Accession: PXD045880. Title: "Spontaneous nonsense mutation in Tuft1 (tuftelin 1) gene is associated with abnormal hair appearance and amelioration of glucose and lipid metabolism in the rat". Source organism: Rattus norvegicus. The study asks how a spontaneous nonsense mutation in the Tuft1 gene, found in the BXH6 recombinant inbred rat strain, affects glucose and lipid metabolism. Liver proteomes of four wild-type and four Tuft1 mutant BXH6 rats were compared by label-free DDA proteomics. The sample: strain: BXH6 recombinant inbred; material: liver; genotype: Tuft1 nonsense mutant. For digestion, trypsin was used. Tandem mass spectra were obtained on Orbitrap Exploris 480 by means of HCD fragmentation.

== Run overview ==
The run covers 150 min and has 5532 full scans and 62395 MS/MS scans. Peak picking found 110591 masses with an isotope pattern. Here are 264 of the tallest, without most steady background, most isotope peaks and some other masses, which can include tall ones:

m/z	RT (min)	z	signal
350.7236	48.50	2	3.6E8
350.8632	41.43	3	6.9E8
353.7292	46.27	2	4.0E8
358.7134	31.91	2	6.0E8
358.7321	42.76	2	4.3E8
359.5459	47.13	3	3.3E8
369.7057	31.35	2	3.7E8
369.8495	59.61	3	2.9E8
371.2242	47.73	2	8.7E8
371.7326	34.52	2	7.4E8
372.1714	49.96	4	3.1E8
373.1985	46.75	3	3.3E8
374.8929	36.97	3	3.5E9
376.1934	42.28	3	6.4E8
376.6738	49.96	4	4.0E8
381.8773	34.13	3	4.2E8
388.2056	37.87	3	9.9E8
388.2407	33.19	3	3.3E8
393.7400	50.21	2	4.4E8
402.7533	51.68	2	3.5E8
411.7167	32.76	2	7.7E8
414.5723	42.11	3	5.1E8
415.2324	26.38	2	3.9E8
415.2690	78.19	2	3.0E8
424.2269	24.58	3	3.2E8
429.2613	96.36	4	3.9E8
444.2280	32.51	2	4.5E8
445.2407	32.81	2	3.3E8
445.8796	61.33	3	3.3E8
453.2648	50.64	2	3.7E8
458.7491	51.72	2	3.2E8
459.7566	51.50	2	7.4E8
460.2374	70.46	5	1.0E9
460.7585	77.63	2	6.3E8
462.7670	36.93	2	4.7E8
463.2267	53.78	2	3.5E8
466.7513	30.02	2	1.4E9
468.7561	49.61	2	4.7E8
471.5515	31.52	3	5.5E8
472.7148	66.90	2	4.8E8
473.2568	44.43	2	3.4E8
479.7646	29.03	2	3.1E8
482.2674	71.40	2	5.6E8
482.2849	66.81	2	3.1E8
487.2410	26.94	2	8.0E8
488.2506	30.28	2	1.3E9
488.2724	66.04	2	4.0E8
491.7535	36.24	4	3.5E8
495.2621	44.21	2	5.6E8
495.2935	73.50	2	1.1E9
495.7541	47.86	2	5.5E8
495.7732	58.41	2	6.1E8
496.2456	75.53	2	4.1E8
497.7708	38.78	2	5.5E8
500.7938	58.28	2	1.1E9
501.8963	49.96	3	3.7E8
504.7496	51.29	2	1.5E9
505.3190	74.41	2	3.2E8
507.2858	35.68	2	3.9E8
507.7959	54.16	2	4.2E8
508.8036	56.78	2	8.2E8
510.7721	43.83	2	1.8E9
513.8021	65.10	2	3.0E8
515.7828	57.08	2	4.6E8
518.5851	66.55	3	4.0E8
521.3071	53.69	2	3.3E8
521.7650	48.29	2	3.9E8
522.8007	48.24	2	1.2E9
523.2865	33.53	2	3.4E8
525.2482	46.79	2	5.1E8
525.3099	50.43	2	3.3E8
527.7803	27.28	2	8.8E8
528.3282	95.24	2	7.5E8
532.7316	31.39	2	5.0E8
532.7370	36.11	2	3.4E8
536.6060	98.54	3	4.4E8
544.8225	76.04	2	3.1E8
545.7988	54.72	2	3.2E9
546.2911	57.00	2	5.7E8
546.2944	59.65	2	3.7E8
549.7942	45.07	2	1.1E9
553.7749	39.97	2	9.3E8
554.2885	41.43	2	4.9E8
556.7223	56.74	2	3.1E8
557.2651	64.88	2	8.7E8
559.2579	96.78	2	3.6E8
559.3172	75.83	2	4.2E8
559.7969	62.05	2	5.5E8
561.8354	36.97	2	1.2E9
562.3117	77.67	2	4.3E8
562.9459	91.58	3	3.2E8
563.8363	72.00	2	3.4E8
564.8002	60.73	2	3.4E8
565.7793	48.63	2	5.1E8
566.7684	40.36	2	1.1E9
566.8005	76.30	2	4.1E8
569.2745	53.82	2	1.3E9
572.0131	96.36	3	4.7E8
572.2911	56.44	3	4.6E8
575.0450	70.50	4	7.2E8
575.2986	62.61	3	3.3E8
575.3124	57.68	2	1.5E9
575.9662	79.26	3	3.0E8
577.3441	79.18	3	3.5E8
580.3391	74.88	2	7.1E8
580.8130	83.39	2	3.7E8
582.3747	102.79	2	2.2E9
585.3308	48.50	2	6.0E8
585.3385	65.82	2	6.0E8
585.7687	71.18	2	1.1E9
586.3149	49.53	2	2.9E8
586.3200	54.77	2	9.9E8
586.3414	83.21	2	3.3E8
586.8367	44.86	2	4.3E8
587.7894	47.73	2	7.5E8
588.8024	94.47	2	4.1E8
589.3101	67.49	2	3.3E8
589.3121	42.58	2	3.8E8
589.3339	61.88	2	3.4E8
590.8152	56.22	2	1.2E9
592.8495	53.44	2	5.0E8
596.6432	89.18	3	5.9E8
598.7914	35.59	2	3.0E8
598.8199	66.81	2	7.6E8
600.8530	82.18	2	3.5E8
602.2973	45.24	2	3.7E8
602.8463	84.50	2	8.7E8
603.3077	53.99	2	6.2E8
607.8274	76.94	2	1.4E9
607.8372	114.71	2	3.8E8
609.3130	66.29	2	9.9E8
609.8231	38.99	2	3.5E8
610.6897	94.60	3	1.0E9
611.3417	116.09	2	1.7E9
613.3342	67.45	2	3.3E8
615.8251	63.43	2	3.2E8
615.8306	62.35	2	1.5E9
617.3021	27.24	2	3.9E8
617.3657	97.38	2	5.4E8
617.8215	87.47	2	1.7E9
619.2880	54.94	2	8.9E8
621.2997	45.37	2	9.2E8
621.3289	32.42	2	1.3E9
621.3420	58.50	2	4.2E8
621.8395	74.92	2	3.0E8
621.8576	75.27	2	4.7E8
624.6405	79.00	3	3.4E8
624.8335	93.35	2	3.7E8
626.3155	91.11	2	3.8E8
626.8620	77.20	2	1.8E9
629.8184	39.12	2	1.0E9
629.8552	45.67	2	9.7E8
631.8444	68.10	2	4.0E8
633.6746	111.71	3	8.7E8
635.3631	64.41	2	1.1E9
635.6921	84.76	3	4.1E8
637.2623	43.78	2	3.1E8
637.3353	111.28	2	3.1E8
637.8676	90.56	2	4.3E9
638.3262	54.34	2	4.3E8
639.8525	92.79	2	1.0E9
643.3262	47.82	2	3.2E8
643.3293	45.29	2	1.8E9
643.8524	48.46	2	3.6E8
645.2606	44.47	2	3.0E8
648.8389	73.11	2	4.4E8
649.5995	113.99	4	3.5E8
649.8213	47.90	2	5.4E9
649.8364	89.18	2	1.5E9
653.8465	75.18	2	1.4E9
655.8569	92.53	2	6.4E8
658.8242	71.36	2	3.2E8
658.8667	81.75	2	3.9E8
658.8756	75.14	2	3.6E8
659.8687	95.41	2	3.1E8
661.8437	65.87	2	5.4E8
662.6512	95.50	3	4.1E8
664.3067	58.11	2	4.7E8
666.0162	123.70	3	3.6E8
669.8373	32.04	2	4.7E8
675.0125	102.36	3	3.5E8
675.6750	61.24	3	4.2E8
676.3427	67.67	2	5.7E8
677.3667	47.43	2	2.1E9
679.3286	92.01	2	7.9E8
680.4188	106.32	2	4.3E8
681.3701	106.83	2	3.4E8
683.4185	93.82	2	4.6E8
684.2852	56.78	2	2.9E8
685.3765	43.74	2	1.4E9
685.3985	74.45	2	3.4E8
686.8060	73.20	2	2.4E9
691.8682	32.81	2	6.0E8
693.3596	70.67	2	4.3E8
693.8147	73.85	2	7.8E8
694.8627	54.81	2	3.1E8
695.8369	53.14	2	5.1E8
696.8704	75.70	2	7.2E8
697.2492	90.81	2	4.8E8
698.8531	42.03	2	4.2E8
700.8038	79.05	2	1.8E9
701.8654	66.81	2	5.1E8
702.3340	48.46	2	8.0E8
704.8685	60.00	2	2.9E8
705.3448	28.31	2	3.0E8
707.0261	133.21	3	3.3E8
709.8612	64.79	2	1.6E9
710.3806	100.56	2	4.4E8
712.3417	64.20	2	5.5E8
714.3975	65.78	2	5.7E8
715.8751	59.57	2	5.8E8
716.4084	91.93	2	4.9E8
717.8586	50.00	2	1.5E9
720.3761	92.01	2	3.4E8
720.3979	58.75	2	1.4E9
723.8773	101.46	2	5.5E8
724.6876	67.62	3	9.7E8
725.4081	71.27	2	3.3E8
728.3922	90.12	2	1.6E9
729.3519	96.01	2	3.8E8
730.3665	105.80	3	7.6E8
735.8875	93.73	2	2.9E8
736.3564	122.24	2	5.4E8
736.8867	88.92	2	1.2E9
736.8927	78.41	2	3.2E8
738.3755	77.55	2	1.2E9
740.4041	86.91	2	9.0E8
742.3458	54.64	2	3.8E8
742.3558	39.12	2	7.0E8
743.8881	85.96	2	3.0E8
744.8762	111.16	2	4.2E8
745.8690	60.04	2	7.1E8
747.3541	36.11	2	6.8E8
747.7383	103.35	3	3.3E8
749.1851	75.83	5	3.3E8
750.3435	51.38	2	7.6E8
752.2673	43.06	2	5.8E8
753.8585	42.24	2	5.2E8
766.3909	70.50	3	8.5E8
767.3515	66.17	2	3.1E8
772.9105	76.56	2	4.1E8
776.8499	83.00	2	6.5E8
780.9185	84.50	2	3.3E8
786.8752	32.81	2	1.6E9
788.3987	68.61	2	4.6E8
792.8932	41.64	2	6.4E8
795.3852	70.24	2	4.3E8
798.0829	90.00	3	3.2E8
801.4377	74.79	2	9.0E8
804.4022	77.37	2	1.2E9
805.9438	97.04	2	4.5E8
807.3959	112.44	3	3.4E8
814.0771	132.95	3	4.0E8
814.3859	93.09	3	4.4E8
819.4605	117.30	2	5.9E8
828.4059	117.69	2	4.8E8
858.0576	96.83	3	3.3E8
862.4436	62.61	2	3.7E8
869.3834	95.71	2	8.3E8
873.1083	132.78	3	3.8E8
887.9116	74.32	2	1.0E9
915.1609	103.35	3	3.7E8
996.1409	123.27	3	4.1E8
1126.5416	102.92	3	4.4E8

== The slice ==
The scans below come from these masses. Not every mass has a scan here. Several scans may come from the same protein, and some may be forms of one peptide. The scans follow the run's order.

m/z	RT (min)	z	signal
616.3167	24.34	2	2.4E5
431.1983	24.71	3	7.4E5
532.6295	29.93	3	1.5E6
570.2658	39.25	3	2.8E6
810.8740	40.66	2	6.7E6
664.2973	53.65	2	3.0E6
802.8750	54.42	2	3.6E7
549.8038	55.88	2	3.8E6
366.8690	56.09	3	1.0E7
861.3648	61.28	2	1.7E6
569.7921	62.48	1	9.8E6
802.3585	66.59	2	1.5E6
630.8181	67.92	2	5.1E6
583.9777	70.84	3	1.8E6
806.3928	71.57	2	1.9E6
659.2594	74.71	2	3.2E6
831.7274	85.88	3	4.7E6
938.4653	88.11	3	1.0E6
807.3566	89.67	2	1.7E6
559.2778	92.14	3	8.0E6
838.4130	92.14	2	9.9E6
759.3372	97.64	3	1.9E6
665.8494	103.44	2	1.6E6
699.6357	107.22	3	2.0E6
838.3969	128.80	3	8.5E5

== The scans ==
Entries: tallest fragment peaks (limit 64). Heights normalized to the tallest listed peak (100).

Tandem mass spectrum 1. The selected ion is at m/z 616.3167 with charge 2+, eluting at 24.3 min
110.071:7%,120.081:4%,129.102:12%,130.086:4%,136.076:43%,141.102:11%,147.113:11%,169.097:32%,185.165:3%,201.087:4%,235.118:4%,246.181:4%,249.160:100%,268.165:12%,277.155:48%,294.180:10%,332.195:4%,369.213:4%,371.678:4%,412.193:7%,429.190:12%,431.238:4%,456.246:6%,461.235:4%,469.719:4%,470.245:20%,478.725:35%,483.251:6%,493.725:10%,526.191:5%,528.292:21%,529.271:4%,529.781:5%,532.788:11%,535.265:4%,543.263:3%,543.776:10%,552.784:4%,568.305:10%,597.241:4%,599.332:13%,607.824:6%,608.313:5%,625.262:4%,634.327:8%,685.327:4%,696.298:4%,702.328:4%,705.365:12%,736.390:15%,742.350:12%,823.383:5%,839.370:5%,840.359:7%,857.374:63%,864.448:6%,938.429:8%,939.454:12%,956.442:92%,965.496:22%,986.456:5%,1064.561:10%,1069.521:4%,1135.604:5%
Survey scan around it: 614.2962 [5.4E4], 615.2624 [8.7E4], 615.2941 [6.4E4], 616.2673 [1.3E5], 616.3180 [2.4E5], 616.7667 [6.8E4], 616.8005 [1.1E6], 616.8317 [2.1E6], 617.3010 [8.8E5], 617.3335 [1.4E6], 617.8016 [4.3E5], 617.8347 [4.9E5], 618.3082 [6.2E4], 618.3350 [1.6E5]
Interpretation: YIVNGSHEANK (90%)
Peak identities:
mz,ion
249.160,a2
277.155,b2
136.076,imm Y
742.350,y7
129.102,y1-H2O
147.113,y1
938.429,y9-NH3
634.327,b6
110.071,imm H
839.370,y8-NH3
371.678,y7(2+)
461.235,y4
685.327,y6
469.719,y9-NH3(2+)
332.195,y3
130.086,y1-NH3

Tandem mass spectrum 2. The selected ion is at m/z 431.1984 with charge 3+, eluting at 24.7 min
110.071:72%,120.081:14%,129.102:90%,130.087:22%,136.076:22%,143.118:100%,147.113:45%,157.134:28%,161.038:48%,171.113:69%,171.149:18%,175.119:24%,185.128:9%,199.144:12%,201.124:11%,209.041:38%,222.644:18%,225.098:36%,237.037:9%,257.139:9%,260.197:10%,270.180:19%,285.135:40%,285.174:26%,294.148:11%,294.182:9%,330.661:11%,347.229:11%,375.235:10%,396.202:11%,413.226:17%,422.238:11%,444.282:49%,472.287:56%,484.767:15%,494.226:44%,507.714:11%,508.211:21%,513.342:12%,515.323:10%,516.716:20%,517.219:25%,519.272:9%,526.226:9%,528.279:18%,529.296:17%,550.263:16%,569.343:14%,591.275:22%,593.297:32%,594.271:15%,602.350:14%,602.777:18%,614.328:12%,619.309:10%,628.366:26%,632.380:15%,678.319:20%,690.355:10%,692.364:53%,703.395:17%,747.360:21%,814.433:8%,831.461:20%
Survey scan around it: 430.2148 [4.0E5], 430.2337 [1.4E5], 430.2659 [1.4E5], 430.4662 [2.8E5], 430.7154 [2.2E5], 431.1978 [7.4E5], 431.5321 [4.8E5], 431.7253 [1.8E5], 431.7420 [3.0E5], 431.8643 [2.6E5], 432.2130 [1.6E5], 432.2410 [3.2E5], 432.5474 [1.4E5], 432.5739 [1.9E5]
Interpretation: SC[Methylthio]SHQTSAPSLK (99%)
Peak identities:
mz,ion
129.102,y1-H2O
110.071,imm H
444.282,y4
147.113,y1
209.041,a2
130.087,y1-NH3
831.461,y8
222.644,y4(2+)
528.279,y10(2+)
602.777,y11(2+)
703.395,y7
484.767,y9(2+)
594.271,y11-NH3(2+)
602.350,y6
347.229,y3
260.197,y2
515.323,y5
519.272,y10-H2O(2+)
237.037,b2
814.433,y8-NH3

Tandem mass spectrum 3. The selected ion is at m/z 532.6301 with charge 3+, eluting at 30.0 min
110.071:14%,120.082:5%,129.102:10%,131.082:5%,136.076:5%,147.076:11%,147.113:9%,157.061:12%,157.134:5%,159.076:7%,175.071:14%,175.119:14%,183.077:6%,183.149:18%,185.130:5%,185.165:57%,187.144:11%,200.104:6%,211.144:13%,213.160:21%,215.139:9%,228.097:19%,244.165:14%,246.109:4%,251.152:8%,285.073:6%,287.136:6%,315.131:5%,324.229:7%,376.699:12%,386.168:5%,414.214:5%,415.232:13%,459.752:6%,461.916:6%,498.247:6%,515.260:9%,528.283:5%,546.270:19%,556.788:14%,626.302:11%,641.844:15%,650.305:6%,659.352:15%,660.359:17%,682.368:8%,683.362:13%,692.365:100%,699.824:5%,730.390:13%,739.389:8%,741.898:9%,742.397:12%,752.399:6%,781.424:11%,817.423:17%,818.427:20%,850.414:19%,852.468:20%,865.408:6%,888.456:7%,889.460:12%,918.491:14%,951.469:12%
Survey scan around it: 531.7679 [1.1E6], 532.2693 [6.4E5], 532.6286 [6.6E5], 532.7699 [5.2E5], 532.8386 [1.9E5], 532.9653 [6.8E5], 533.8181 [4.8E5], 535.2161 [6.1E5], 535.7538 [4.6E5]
Interpretation: LVTGIGHHVQELHR (99%)
Peak identities:
mz,ion
692.365,y12(2+)
185.165,a2
213.160,b2
641.844,y11(2+)
918.491,y7
110.071,imm H
175.119,y1
556.788,y9(2+)
683.362,y12-H2O(2+)
742.397,y13(2+) isotope
781.424,y6
741.898,y13(2+)
682.368,y5
461.916,y12(3+)
459.752,y7(2+)
528.283,y8(2+)

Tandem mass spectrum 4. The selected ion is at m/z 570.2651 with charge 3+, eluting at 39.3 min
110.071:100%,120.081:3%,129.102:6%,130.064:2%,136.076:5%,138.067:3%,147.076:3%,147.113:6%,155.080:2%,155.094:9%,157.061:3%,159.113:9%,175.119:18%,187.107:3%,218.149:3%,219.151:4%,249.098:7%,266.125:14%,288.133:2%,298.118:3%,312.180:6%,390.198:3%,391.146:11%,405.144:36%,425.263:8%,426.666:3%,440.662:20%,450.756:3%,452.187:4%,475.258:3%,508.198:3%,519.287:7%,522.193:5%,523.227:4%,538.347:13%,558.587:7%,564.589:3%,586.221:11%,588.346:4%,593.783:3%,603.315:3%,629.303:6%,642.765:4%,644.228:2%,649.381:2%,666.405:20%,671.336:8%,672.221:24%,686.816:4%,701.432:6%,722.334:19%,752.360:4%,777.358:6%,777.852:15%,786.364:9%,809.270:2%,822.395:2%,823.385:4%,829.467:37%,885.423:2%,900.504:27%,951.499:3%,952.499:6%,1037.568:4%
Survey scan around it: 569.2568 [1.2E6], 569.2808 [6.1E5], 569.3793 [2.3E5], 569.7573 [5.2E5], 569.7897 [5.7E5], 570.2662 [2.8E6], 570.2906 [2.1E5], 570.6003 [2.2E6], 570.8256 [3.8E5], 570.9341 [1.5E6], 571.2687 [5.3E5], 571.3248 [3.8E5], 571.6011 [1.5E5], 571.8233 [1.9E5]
Interpretation: HQADAC[Methylthio]HAYQIIHR (99%)
Peak identities:
mz,ion
110.071,imm H
829.467,y6
405.144,b7(2+)
900.504,y7
672.221,b6
666.405,y5
440.662,b8(2+)
722.334,y12(2+)
175.119,y1
777.852,y13-NH3(2+)
266.125,b2
538.347,y4
586.221,b10(2+)
786.364,y13(2+)
425.263,y3
519.287,y8(2+)
249.098,b2-NH3
777.358,y13-H2O(2+)
312.180,y2
629.303,y10(2+)
136.076,imm Y
522.193,b9(2+)
1037.568,y8
523.227,b5
642.765,b11(2+)
686.816,y11(2+)
452.187,b4
564.589,parent-NH3(3+)
593.783,y9(2+)
450.756,y7(2+)
644.228,a6
649.381,y5-NH3

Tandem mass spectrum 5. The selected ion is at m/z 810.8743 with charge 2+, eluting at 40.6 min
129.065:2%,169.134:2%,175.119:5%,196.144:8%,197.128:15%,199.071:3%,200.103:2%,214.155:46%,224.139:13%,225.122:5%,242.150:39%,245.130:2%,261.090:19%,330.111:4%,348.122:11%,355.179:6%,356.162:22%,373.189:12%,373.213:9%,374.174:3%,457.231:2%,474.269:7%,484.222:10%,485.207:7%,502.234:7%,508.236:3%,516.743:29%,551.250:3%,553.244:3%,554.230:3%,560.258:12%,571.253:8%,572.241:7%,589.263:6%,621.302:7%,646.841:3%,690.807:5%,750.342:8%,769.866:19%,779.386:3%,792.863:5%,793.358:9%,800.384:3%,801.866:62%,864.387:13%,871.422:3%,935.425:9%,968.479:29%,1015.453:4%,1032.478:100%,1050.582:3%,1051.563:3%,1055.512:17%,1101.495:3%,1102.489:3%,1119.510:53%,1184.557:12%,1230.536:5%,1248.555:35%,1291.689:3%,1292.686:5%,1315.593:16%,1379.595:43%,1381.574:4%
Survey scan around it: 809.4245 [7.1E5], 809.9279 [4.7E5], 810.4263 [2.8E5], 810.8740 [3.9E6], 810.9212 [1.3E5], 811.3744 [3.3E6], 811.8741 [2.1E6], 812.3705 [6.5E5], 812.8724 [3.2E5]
Interpretation: QLMESPANEM[Oxidation]TPTR (99%)
Peak identities:
mz,ion
1032.478,y9
801.866,parent-H2O(2+)
1119.510,y10
214.155,a2
1379.595,y12
242.150,b2
1248.555,y11
516.743,y9(2+)
968.479,y9-CH4SO
356.162,b3-NH3
261.090,internal-ME
1055.512,y10-CH4SO
1315.593,y12-CH4SO
224.139,b2-H2O
864.387,y7
1184.557,y11-CH4SO
560.258,y10(2+)
373.189,b3
348.122,internal-MES
484.222,b4-H2O
935.425,y8
750.342,y6
571.253,b5-H2O
485.207,b4-NH3
572.241,b5-NH3
621.302,y5
502.234,b4
474.269,y4
355.179,b3-H2O
589.263,b5
175.119,y1
225.122,b2-NH3
330.111,internal-MES-H2O
1015.453,y9-NH3
551.250,y10-H2O(2+)
1102.489,y10-NH3
374.174,internal-LME
871.422,y8-CH4SO
1101.495,y10-H2O
800.384,y7-CH4SO
245.130,internal-LM

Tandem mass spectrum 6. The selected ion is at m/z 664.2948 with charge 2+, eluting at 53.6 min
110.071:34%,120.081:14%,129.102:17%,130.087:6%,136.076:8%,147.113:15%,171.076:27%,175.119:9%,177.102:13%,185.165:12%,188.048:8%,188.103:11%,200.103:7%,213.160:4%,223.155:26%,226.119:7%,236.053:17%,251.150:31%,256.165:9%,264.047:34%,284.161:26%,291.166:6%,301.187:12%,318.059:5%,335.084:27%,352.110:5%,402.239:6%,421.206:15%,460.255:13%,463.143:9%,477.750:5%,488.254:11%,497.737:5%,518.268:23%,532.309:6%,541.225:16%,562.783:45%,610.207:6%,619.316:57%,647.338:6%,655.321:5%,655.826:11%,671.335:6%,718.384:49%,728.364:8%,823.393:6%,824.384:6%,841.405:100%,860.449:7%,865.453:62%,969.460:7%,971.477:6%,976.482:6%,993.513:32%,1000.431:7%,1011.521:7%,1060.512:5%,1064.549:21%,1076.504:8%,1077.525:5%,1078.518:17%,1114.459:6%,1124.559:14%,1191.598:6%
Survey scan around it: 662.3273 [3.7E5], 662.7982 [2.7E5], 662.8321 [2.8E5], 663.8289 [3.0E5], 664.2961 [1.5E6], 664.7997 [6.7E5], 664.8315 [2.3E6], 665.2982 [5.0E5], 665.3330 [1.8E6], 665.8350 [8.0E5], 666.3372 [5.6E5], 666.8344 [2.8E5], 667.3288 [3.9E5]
Interpretation: NC[Methylthio]AQFVTGSQAR (90%)
Peak identities:
mz,ion
865.453,y8
619.316,y6
718.384,y7
264.047,b2
993.513,y9
335.084,b3
518.268,y5
1064.549,y10
236.053,a2
120.081,imm F
488.254,y9-H2O(2+)
175.119,y1
463.143,b4
610.207,b5
976.482,y9-NH3
318.059,b3-NH3

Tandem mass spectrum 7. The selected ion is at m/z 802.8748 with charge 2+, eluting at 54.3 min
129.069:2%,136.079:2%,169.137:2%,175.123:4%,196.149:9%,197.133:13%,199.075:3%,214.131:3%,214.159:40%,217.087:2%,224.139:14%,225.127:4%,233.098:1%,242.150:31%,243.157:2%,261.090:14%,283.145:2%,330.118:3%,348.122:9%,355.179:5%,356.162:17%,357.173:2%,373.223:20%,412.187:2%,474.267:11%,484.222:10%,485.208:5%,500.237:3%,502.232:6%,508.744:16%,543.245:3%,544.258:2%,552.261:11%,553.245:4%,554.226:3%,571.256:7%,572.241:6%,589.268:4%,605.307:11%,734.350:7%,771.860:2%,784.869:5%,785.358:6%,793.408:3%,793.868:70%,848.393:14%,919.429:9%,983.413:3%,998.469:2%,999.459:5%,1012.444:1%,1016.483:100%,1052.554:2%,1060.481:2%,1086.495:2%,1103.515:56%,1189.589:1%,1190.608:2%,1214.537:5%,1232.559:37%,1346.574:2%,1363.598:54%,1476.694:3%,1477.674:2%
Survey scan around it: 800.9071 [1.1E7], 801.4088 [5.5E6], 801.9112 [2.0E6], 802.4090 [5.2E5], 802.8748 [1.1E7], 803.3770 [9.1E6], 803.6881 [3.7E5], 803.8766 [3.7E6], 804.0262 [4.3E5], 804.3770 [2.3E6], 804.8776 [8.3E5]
Relative to scan 5, this peptide measures about 16.00 Da lighter. The peaks in common include scan 5's b2, b4, b5 and y4. Shifted by that mass: that scan's y5 to 605.307, y6 to 734.350, y7 to 848.393, y8 to 919.429, y9 to 1016.483.
Interpretation: QLMESPANEMTPTR (99%)
Peak identities:
mz,ion
1016.483,y9
793.868,parent-H2O(2+)
1103.515,y10
1363.598,y12
1232.559,y11
242.150,b2
373.223,y3
356.162,b3-NH3
508.744,y9(2+)
224.139,b2-H2O
261.090,internal-ME
848.393,y7
474.267,y4
605.307,y5
552.261,y10(2+)
484.222,b4-H2O
348.122,internal-MES
919.429,y8
571.256,b5-H2O
734.350,y6
572.241,b5-NH3
502.232,b4
485.208,b4-NH3
999.459,y9-NH3
355.179,b3-H2O
589.268,b5
1476.694,y13
983.413,b9-NH3
500.237,y9-NH3(2+)
1086.495,y10-NH3
998.469,y9-H2O
1346.574,y12-NH3

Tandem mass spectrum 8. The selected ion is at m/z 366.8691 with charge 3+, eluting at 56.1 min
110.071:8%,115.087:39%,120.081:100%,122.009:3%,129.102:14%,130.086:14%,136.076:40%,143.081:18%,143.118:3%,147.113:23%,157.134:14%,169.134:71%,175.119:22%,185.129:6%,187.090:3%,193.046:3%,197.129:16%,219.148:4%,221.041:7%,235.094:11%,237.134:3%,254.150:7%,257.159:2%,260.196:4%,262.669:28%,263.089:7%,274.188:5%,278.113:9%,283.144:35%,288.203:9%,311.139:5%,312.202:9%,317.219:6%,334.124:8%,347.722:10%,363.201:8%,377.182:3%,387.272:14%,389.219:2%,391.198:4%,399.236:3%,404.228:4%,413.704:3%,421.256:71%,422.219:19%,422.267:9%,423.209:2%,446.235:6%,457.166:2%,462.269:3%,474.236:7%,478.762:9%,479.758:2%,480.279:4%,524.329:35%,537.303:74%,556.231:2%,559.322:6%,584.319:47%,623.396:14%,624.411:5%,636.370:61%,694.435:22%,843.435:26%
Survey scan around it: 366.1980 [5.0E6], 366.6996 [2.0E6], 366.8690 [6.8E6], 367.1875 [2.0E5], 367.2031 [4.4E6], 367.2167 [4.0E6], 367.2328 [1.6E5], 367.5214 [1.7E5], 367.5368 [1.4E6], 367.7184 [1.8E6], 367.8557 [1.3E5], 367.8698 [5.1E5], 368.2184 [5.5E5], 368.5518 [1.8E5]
Interpretation: AALC[Methylthio]AVHVIR (99%)
Peak identities:
mz,ion
115.087,a2
524.329,y4
262.669,y4(2+)
843.435,y7
175.119,y1
694.435,y6
422.219,y7(2+)
143.081,b2
387.272,y3
623.396,y5
347.722,y6(2+)
478.762,y8(2+)
312.202,y5(2+)
288.203,y2
110.071,imm H
334.124,internal-ALC[Methylthio]
413.704,y7-NH3(2+)
457.166,internal-C[Methylthio]AVH

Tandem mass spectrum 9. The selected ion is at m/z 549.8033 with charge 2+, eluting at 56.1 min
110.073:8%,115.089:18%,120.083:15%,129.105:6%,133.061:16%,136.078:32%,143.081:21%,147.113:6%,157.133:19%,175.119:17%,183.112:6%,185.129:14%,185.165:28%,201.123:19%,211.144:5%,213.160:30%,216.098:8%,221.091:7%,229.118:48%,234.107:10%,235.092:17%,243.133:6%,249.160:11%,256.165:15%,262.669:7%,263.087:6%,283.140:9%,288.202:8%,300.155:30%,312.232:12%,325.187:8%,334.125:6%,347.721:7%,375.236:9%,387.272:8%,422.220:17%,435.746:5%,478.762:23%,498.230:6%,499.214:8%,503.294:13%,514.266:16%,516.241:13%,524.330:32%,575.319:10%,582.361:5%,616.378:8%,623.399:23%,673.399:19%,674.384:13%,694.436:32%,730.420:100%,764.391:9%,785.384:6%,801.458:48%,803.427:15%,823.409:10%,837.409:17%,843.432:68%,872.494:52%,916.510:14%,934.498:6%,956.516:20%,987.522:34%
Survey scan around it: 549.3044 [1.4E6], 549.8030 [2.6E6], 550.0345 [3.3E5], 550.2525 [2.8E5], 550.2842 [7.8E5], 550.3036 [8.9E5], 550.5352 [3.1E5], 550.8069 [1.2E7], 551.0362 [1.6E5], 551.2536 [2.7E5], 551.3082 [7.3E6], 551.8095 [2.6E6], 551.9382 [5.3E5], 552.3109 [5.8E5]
The same neutral mass as scan 8, at another charge and at about the same time. The peaks in common include scan 8's y3, y4, y5, y6, y6(2+), y7, y7(2+) and y8(2+).
Interpretation: AALC[Methylthio]AVHVIR (99%)
Peak identities:
mz,ion
843.432,y7
524.330,y4
694.436,y6
623.399,y5
478.762,y8(2+)
143.081,b2
956.516,y8
115.089,a2
422.220,y7(2+)
175.119,y1
256.165,b3
288.202,y2
110.073,imm H
387.272,y3
347.721,y6(2+)
334.125,internal-ALC[Methylthio]

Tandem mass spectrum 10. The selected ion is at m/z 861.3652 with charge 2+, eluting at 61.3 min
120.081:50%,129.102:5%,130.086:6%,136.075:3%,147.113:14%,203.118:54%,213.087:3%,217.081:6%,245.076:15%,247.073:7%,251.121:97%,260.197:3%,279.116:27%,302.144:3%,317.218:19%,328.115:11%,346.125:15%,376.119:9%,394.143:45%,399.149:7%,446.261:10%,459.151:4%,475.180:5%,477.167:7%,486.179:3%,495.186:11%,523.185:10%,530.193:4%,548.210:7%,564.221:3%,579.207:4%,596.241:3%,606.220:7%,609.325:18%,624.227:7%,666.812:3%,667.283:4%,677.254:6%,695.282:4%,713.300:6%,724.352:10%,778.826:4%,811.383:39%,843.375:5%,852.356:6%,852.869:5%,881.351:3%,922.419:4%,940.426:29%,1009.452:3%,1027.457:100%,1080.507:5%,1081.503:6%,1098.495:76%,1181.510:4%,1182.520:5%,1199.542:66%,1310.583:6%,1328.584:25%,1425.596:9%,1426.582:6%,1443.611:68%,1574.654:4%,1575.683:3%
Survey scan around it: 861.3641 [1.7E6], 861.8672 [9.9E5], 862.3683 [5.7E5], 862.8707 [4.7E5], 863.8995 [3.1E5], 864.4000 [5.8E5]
Interpretation: FMDETASESDYEGIK (99%)
Peak identities:
mz,ion
1027.457,y9
251.121,a2
1098.495,y10
1443.611,y13
1199.542,y11
120.081,imm F
394.143,b3
811.383,y7
940.426,y8
279.116,b2
1328.584,y12
317.218,y3
609.325,y5
245.076,internal-DE
346.125,internal-DET
147.113,y1
328.115,internal-DET-H2O
446.261,y4
724.352,y6
523.185,b4
1425.596,y13-H2O
376.119,internal-MDE
247.073,internal-MD
624.227,b5
477.167,internal-MDET
606.220,b5-H2O
217.081,internal-SE
677.254,b6-H2O
1310.583,y12-H2O
713.300,y13-H2O(2+)
852.356,parent-H2O(2+)
130.086,y1-NH3
1426.582,y13-NH3
1182.520,y11-NH3
129.102,y1-H2O
1574.654,y14
778.826,y14-H2O(2+)
922.419,y8-H2O
260.197,y2
1009.452,y9-H2O
596.241,a5
136.075,imm Y

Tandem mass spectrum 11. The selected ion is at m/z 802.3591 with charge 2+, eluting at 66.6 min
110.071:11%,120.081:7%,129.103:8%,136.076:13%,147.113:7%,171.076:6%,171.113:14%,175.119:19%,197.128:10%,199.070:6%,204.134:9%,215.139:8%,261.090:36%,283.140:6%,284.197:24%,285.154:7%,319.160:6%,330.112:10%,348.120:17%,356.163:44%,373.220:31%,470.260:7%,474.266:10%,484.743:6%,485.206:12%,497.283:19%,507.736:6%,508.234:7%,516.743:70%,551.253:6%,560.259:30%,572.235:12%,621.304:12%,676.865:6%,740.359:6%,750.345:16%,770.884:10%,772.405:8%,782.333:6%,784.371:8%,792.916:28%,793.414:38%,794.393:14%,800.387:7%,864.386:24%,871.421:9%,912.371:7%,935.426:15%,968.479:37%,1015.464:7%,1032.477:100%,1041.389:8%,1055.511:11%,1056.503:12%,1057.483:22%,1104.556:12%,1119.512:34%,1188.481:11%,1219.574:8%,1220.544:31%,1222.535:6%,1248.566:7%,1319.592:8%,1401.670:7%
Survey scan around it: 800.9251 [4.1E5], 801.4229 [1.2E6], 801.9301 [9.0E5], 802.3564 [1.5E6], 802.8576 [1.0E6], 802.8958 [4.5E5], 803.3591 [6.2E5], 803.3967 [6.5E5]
Compared with scan 5, the neutral mass is about 17.03 Da lighter. Recurring here: scan 5's y5, y6, y7, y8, y9, y9(2+), y10 and y10(2+). Moved by the same mass: that scan's b3 to 356.163, b4 to 485.206, b5 to 572.235.
Interpretation: [Gln->pyro-Glu]-QLMESPANEM[Oxidation]TPTR (99%)
Peak identities:
mz,ion
1032.477,y9
516.743,y9(2+)
356.163,b3
968.479,y9-CH4SO
261.090,internal-ME
1119.512,y10
373.220,y3
560.259,y10(2+)
864.386,y7
175.119,y1
348.120,internal-MES
750.345,y6
935.426,y8
485.206,b4
572.235,b5
621.304,y5
1055.511,y10-CH4SO
197.128,a2
474.266,y4
330.112,internal-MES-H2O
871.421,y8-CH4SO
800.387,y7-CH4SO
508.234,y9-NH3(2+)
283.140,internal-PAN
484.743,y9-CH4SO(2+)
507.736,y9-H2O(2+)
551.253,y10-H2O(2+)

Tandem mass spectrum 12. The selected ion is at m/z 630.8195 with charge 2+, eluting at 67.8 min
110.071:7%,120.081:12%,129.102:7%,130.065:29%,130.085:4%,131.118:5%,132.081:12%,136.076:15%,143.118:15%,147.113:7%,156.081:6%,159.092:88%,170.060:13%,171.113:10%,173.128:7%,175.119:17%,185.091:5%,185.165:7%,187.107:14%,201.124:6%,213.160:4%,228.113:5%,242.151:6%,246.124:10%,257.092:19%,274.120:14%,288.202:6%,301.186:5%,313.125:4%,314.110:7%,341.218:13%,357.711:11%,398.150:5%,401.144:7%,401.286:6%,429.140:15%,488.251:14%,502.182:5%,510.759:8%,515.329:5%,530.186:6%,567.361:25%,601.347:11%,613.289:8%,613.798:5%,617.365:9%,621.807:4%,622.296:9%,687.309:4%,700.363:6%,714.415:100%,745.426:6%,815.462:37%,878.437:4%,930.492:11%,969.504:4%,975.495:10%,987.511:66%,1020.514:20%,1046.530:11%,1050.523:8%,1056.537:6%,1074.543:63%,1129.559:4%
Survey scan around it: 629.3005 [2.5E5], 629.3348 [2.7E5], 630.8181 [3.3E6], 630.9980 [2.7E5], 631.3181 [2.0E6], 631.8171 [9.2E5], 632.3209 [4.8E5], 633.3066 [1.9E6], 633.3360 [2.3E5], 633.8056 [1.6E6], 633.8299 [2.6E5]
Interpretation: WSGDTPSELLR (99%)
Peak identities:
mz,ion
714.415,y6
159.092,imm W
987.511,y9
1074.543,y10
815.462,y7
175.119,y1
274.120,b2
930.492,y8
357.711,y6(2+)
246.124,a2
622.296,parent-NH3(2+)
617.365,y5
288.202,y2
1056.537,y10-H2O
401.286,y3
185.091,internal-PS
969.504,y9-H2O
621.807,parent-H2O(2+)

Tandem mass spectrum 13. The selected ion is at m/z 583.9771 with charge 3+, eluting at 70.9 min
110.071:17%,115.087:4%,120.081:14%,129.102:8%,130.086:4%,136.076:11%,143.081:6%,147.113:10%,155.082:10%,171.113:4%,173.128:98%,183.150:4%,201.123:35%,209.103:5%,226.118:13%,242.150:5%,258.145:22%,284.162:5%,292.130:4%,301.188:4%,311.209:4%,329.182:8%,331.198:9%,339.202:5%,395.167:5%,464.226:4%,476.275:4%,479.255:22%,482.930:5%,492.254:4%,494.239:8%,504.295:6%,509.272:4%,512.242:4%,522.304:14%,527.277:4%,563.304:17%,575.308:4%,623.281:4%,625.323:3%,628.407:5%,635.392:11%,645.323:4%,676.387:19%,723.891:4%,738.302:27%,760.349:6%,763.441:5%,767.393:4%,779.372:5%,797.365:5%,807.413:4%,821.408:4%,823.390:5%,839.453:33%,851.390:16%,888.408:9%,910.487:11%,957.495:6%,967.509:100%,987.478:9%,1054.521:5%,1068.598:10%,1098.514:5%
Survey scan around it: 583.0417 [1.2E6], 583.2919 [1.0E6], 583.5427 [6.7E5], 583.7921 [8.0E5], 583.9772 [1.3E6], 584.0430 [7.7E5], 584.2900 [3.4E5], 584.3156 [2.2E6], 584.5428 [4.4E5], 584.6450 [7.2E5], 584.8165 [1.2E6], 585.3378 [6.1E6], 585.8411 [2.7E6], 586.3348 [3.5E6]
Interpretation: HAVTLLQVQDC[Methylthio]HVLK (99%)
Peak identities:
mz,ion
110.071,imm H
522.304,b5
635.392,b6
147.113,y1
888.408,y7
987.478,y8
129.102,y1-H2O
494.239,y8(2+)
760.349,y6
504.295,b5-H2O
209.103,b2
763.441,b7
1098.514,y9-NH3
130.086,y1-NH3
645.323,y5

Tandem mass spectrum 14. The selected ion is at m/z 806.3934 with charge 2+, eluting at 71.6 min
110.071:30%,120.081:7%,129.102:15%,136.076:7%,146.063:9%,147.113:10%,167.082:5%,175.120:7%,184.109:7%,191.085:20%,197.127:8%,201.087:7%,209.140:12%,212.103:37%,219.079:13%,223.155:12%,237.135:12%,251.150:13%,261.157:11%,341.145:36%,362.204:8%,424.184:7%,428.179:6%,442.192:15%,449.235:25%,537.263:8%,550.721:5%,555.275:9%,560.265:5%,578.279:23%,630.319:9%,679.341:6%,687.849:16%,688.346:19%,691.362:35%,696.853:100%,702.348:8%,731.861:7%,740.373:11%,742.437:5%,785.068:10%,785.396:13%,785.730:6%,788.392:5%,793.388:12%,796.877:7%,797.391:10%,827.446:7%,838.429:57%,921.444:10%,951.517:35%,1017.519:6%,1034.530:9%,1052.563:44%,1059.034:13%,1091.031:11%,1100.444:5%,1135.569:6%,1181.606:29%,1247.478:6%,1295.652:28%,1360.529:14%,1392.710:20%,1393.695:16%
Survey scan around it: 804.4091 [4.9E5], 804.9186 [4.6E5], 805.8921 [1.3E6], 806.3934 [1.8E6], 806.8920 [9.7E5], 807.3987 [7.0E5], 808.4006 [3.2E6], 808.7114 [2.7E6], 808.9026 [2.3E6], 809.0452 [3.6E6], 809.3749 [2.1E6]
Interpretation: MSPNETLFLESTNK selected as M+1 (90%)
Peak identities:
mz,ion
696.853,y12(2+)
838.429,y7
1052.563,y9
212.103,internal-PN
341.145,internal-PNE
691.362,y6
951.517,y8
1181.606,y10
1295.652,y11
449.235,y4
578.279,y5
1392.710,y12
191.085,a2
688.346,y12-NH3(2+)
687.849,y12-H2O(2+)
442.192,internal-PNET
129.102,y1-H2O
219.079,b2
261.157,y2
740.373,y13(2+)
147.113,y1
555.275,internal-PNETL
702.348,internal-PNETLF
362.204,y3
184.109,internal-PN-CO
120.081,imm F
731.861,y13-NH3(2+)
796.877,parent-H2O(2+)
428.179,internal-SPNE
560.265,y5-H2O

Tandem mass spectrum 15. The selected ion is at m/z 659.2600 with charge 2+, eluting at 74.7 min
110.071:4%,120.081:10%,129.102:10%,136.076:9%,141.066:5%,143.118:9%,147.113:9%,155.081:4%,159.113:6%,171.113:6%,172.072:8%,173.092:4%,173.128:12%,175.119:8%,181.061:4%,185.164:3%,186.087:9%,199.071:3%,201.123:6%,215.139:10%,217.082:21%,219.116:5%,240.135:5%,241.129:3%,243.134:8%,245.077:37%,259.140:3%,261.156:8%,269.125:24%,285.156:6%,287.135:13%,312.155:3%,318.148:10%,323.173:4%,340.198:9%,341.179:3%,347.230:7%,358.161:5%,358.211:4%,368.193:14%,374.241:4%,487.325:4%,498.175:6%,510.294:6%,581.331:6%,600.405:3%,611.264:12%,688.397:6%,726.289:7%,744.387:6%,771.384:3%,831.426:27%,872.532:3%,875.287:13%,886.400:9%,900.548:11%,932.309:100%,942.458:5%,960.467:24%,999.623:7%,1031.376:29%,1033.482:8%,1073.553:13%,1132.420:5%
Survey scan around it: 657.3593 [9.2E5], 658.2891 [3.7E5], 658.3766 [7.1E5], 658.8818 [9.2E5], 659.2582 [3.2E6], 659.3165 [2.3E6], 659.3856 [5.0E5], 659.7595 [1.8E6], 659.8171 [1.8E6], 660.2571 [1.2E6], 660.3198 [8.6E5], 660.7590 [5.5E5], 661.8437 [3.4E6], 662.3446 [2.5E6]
Interpretation: GGATVGC[Methylthio]DLSSC[Methylthio]R (99%)
Peak identities:
mz,ion
932.309,y8
1031.376,y9
269.125,b4-H2O
368.193,b5-H2O
875.287,y7
287.135,b4
611.264,y5
186.087,b3
175.119,y1
726.289,y6
498.175,y4
1132.420,y10
259.140,a4

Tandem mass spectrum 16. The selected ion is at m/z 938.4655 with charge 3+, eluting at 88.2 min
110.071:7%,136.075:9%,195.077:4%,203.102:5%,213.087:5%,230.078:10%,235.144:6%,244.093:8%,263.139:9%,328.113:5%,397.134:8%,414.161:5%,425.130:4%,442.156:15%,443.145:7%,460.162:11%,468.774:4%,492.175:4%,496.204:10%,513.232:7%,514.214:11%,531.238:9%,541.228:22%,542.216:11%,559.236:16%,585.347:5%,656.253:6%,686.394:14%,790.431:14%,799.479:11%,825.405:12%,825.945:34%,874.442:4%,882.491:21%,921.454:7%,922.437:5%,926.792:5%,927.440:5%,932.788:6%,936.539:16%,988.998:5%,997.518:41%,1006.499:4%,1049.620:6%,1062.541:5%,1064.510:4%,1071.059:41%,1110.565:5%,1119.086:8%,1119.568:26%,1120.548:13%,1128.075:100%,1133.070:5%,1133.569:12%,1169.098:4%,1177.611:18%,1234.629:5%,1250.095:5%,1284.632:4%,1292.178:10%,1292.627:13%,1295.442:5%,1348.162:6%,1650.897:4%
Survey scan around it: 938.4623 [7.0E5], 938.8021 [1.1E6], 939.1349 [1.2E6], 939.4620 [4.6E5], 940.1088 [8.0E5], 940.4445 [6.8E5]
Interpretation: ETDNVNFDDIASSENLLHLTANRPK (99%)
Peak identities:
mz,ion
1128.075,y20(2+)
1071.059,y19(2+)
997.518,y18(2+)
825.945,y15(2+)
1119.568,y20-NH3(2+)
541.228,b5-H2O
882.491,y16(2+)
1177.611,y21(2+)
936.539,y8
559.236,b5
442.156,b4-H2O
790.431,y14(2+)
686.394,y6
799.479,y7
230.078,internal-DN
531.238,a5
244.093,internal-EN
110.071,imm H
443.145,b4-NH3
1049.620,y9
932.788,parent-NH3(3+)
656.253,b6-NH3
203.102,a2
328.113,b3-H2O
213.087,b2-H2O
988.998,y18-NH3(2+)
1234.629,y22(2+)
585.347,y5
1062.541,y19-NH3(2+)
492.175,internal-NFDD
468.774,y8(2+)
1169.098,y21-NH3(2+)
1650.897,y15

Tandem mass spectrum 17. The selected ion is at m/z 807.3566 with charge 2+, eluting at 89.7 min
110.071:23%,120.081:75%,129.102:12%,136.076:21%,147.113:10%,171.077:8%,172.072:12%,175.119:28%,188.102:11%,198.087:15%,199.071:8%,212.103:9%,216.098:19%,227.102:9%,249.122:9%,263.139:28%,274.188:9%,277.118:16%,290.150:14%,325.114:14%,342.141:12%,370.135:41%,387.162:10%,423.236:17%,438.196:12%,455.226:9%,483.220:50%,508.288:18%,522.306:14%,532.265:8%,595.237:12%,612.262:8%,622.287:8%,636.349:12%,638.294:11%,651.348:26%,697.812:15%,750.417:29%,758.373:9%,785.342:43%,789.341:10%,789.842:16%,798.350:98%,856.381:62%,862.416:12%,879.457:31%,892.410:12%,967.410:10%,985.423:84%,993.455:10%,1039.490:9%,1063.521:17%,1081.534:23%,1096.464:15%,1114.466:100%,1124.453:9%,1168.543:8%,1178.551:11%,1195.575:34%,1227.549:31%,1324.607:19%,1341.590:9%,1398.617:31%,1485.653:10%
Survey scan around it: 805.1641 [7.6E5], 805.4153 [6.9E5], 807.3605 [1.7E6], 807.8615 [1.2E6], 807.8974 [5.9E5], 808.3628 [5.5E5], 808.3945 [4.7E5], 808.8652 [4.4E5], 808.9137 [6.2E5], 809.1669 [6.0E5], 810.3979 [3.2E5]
Interpretation: QSGNLEEAC[Methylthio]QSFVR (99%)
Peak identities:
mz,ion
1114.466,y9
798.350,parent-H2O(2+)
985.423,y8
120.081,imm F
856.381,y7
483.220,b5-NH3
785.342,y6
370.135,b4-NH3
1227.549,y10
1398.617,y12
175.119,y1
216.098,b2
508.288,y4
198.087,b2-H2O
1096.464,y9-H2O
636.349,y5
172.072,internal-GN
188.102,a2
387.162,b4
1485.653,y13
967.410,y8-H2O
1341.590,y11
274.188,y2
612.262,b6-NH3
199.071,b2-NH3

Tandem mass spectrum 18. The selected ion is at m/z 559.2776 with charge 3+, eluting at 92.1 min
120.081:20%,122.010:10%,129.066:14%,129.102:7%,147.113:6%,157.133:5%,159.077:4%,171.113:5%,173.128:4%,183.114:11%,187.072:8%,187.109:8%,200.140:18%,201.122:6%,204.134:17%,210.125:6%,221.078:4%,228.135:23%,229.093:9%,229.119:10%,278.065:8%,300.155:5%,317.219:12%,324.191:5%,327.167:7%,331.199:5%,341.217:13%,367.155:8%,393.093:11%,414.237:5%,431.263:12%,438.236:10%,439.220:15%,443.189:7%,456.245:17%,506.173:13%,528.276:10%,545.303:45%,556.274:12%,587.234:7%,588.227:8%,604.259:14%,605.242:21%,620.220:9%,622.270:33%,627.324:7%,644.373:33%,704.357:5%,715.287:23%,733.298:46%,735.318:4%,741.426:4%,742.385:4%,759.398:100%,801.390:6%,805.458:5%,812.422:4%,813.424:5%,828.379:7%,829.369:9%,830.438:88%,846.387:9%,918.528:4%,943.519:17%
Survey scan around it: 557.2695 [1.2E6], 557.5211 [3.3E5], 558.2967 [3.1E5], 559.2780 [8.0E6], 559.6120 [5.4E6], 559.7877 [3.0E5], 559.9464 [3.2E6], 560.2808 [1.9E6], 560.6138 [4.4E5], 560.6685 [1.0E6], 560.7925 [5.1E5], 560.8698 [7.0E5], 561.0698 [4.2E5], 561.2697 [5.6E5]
Interpretation: QVIDC[Methylthio]QLADVNNLGK (99%)
Peak identities:
mz,ion
759.398,y7
830.438,y8
733.298,b6
545.303,y5
644.373,y6
715.287,b6-H2O
228.135,b2
605.242,b5
200.140,a2
456.245,b4
943.519,y9
204.134,y2
439.220,b4-NH3
341.217,b3
506.173,internal-IDC[Methylthio]Q
431.263,y4
317.219,y3
393.093,internal-DC[Methylthio]Q
229.119,internal-ID
438.236,b4-H2O
528.276,y5-NH3
229.093,internal-NN
846.387,b7
829.369,b7-NH3
187.072,internal-AD
187.109,y2-NH3
278.065,internal-C[Methylthio]Q
443.189,internal-DVNN
129.102,y1-H2O
587.234,b5-H2O
828.379,b7-H2O
201.122,internal-ID-CO
147.113,y1
210.125,b2-H2O
324.191,b3-NH3
171.113,internal-LG
414.237,y4-NH3
300.155,internal-LAD
159.077,internal-AD-CO
812.422,y8-H2O

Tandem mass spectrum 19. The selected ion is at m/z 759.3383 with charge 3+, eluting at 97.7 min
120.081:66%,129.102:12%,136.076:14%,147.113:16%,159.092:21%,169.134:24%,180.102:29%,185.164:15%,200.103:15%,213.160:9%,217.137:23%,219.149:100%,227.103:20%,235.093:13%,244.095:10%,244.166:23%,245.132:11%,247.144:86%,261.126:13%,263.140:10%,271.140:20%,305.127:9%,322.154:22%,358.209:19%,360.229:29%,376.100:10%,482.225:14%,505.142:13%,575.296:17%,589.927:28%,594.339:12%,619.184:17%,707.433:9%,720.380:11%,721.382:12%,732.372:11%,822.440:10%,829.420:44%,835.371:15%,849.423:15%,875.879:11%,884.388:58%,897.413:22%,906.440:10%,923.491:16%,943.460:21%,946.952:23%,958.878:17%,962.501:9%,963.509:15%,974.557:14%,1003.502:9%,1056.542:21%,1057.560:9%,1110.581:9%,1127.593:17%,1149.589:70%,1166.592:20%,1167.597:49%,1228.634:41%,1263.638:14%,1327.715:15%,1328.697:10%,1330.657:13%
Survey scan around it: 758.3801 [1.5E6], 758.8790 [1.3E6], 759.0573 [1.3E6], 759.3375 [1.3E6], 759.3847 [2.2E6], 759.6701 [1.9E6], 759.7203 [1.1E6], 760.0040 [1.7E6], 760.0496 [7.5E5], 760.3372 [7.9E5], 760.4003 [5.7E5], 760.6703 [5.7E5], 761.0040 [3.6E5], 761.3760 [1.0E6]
Interpretation: FVLC[Methylthio]PEC[Methylthio]ENPETDLHVNPK (99%)
Peak identities:
mz,ion
219.149,a2
247.144,b2
1149.589,y10
120.081,imm F
884.388,y15(2+)
360.229,b3
244.166,y2
227.103,internal-PE
358.209,y3
575.296,y10(2+)
958.878,y16(2+)
619.184,internal-PEC[Methylthio]EN
923.491,y8
147.113,y1
185.164,internal-VL-CO
1263.638,y11
505.142,internal-PEC[Methylthio]E
129.102,y1-H2O
594.339,y5
875.879,y15-NH3(2+)
244.095,internal-EN
376.100,internal-C[Methylthio]PE
822.440,y7
213.160,internal-VL
707.433,y6
Probable second peptide in the scan: LM[Oxidation]NESLMLVTALNPHIGYDK/3 at m/z 759.06, with b2 261.126, y4 482.225, y6 732.372, y7 829.420, b7 835.371, y8 943.460, y9 1056.542, y11 1228.634

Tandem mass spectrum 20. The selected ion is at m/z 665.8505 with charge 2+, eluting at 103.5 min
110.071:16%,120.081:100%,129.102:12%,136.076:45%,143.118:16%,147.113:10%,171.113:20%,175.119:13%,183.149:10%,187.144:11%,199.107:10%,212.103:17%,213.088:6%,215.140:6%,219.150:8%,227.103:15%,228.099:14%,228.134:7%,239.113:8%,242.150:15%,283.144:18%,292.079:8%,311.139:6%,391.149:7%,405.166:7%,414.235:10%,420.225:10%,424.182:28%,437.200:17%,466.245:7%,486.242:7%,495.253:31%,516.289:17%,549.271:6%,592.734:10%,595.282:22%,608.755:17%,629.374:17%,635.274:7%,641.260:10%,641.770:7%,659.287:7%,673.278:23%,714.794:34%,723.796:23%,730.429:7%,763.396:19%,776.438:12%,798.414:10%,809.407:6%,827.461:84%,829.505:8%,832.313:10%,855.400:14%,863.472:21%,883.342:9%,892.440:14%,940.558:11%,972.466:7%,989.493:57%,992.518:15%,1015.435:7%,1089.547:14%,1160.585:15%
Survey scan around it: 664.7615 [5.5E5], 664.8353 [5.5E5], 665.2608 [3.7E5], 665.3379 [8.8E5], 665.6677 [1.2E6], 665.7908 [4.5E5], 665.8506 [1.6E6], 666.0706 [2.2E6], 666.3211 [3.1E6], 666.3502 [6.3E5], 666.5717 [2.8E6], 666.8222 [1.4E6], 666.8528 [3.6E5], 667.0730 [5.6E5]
Interpretation: VAAC[Methylthio]LPIDDVLR (90%)
Peak identities:
mz,ion
827.461,y7
171.113,b2
143.118,a2
242.150,b3
1160.585,y10
1089.547,y9
175.119,y1
940.558,y8
414.235,y7(2+)
391.149,b4

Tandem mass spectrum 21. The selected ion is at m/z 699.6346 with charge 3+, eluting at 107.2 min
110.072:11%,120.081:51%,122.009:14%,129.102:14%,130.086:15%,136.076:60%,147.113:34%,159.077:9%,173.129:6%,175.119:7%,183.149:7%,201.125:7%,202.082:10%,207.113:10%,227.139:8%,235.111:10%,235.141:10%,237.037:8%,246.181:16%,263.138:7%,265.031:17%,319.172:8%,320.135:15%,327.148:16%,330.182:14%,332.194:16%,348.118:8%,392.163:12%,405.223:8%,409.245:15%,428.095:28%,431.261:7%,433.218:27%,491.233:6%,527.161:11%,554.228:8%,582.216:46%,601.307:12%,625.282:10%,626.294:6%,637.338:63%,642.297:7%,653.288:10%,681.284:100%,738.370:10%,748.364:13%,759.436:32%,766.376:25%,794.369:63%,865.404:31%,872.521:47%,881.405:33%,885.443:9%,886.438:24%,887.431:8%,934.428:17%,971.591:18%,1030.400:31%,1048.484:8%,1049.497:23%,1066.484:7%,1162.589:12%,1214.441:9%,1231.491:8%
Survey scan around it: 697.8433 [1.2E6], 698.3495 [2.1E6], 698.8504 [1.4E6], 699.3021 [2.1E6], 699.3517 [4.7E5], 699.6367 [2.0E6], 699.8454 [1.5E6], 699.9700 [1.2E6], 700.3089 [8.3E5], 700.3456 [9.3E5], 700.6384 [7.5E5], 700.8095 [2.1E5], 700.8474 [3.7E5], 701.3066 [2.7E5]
Interpretation: [Gln->pyro-Glu]-QAHLC[Methylthio]VLASDC[Methylthio]DEPMYVK (90%)
Peak identities:
mz,ion
681.284,b6
637.338,y5
794.369,b7
136.076,imm Y
582.216,b5
147.113,y1
881.405,y7
865.404,b8
1030.400,y8
433.218,b4
766.376,y6
934.428,b9-H2O
246.181,y2
130.086,y1-NH3
320.135,b3
409.245,y3
129.102,y1-H2O
748.364,y6-H2O
392.163,internal-PMY
110.072,imm H
653.288,a6
1214.441,y10-H2O
159.077,internal-AS
319.172,y5(2+)
405.223,a4
263.138,internal-YV
491.233,internal-PMYV
Probable second peptide in the scan: DC[Methylthio]YVLSQLVGQK/2 at m/z 699.84, with b2 265.031, y3 332.194, b3 428.095, y4 431.261, b4 527.161, y7 759.436, y8 872.521, y9 971.591

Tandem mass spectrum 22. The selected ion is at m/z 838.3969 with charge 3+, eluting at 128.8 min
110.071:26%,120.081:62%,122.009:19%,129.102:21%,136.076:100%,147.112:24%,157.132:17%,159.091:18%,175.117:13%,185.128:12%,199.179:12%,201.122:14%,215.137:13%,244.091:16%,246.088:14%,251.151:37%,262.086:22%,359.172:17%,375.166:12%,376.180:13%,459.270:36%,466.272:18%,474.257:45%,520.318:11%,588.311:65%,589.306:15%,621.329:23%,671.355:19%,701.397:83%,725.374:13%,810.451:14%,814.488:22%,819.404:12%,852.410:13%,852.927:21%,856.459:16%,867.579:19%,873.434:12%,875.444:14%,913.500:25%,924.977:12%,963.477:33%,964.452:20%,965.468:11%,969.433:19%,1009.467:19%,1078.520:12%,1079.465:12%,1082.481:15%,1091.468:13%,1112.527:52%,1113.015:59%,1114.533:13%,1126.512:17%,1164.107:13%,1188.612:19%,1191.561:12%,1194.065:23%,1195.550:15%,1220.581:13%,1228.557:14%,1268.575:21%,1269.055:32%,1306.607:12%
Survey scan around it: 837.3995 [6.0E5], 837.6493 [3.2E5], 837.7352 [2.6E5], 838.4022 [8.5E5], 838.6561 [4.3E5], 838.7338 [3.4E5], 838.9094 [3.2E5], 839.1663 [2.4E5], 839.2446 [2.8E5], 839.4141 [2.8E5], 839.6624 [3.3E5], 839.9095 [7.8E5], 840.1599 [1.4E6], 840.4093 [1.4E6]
Interpretation: NMIPFDQM[Oxidation]TIDDLNEVFPETK (60%); or NM[Oxidation]IPFDQMTIDDLNEVFPETK (30%)
The site of the modification is ambiguous.
Peak identities, taking the likeliest candidate:
mz,ion
120.081,imm F
474.257,y4
963.477,y8
147.112,y1
621.329,y5
129.102,y1-H2O
359.172,b3
246.088,b2
1306.607,y11
1191.561,y20-NH3(2+)

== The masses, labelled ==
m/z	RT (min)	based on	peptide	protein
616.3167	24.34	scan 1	YIVNGSHEANK	Eif5
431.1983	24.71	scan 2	SC[Methylthio]SHQTSAPSLK	Rragc
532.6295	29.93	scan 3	LVTGIGHHVQELHR	Apoa5
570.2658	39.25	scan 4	HQADAC[Methylthio]HAYQIIHR	Lgmn
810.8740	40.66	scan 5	QLMESPANEM[Oxidation]TPTR	Lap3
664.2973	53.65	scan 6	NC[Methylthio]AQFVTGSQAR	Atp5pd
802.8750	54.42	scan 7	QLMESPANEMTPTR	Lap3
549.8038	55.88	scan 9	AALC[Methylthio]AVHVIR	Ap1g1
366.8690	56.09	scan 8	AALC[Methylthio]AVHVIR	Ap1g1
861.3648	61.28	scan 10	FMDETASESDYEGIK	Phf11
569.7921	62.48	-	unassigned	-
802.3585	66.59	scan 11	[Gln->pyro-Glu]-QLMESPANEM[Oxidation]TPTR	Lap3
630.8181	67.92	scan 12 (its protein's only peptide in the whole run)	WSGDTPSELLR	Dnajc12 (rests on one peptide)
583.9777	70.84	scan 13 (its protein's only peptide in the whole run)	HAVTLLQVQDC[Methylthio]HVLK	Mrpl3 (rests on one peptide)
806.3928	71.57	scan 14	MSPNETLFLESTNK selected as M+1	Rragc
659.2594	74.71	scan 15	GGATVGC[Methylthio]DLSSC[Methylthio]R	Phf11
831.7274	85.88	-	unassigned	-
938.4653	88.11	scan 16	ETDNVNFDDIASSENLLHLTANRPK	Cd2ap
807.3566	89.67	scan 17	QSGNLEEAC[Methylthio]QSFVR	Dtx3l
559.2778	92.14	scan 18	QVIDC[Methylthio]QLADVNNLGK	Lap3
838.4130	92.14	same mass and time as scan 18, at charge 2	QVIDC[Methylthio]QLADVNNLGK	Lap3
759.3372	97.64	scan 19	FVLC[Methylthio]PEC[Methylthio]ENPETDLHVNPK	Eif5
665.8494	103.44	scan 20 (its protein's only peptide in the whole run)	VAAC[Methylthio]LPIDDVLR	Crbn (rests on one peptide)
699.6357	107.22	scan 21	[Gln->pyro-Glu]-QAHLC[Methylthio]VLASDC[Methylthio]DEPMYVK	Rps12l11
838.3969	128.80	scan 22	NMIPFDQM[Oxidation]TIDDLNEVFPETK (site uncertain)	Atp5pd

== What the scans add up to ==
- Scans 1 and 19: 2 peptides of Eukaryotic translation initiation factor 5 (Eif5, Q07205). These scans cover residues 74-84 and 96-114 of its 429 residues.
- Scans 2 and 14: 2 peptides of Ras-related GTP-binding protein (Rragc, A0ABK0LH83). These scans cover residues 119-132 and 410-421 of its 433 residues.
- Scans 5, 7, 11 and 18: 2 peptides of Cytosol aminopeptidase (Lap3, Q68FS4). These scans cover residues 201-214 and 441-455 of its 519 residues.
- Scans 6 and 22: 2 peptides of ATP synthase peripheral stalk subunit d, mitochondrial (Atp5pd, P31399). These scans cover residues 100-111 and 124-144 of its 161 residues.
- Scans 10 and 15: 2 peptides of PHD finger protein 11 (Phf11, Q5I0E2). These scans cover residues 99-111 and 231-245 of its 336 residues.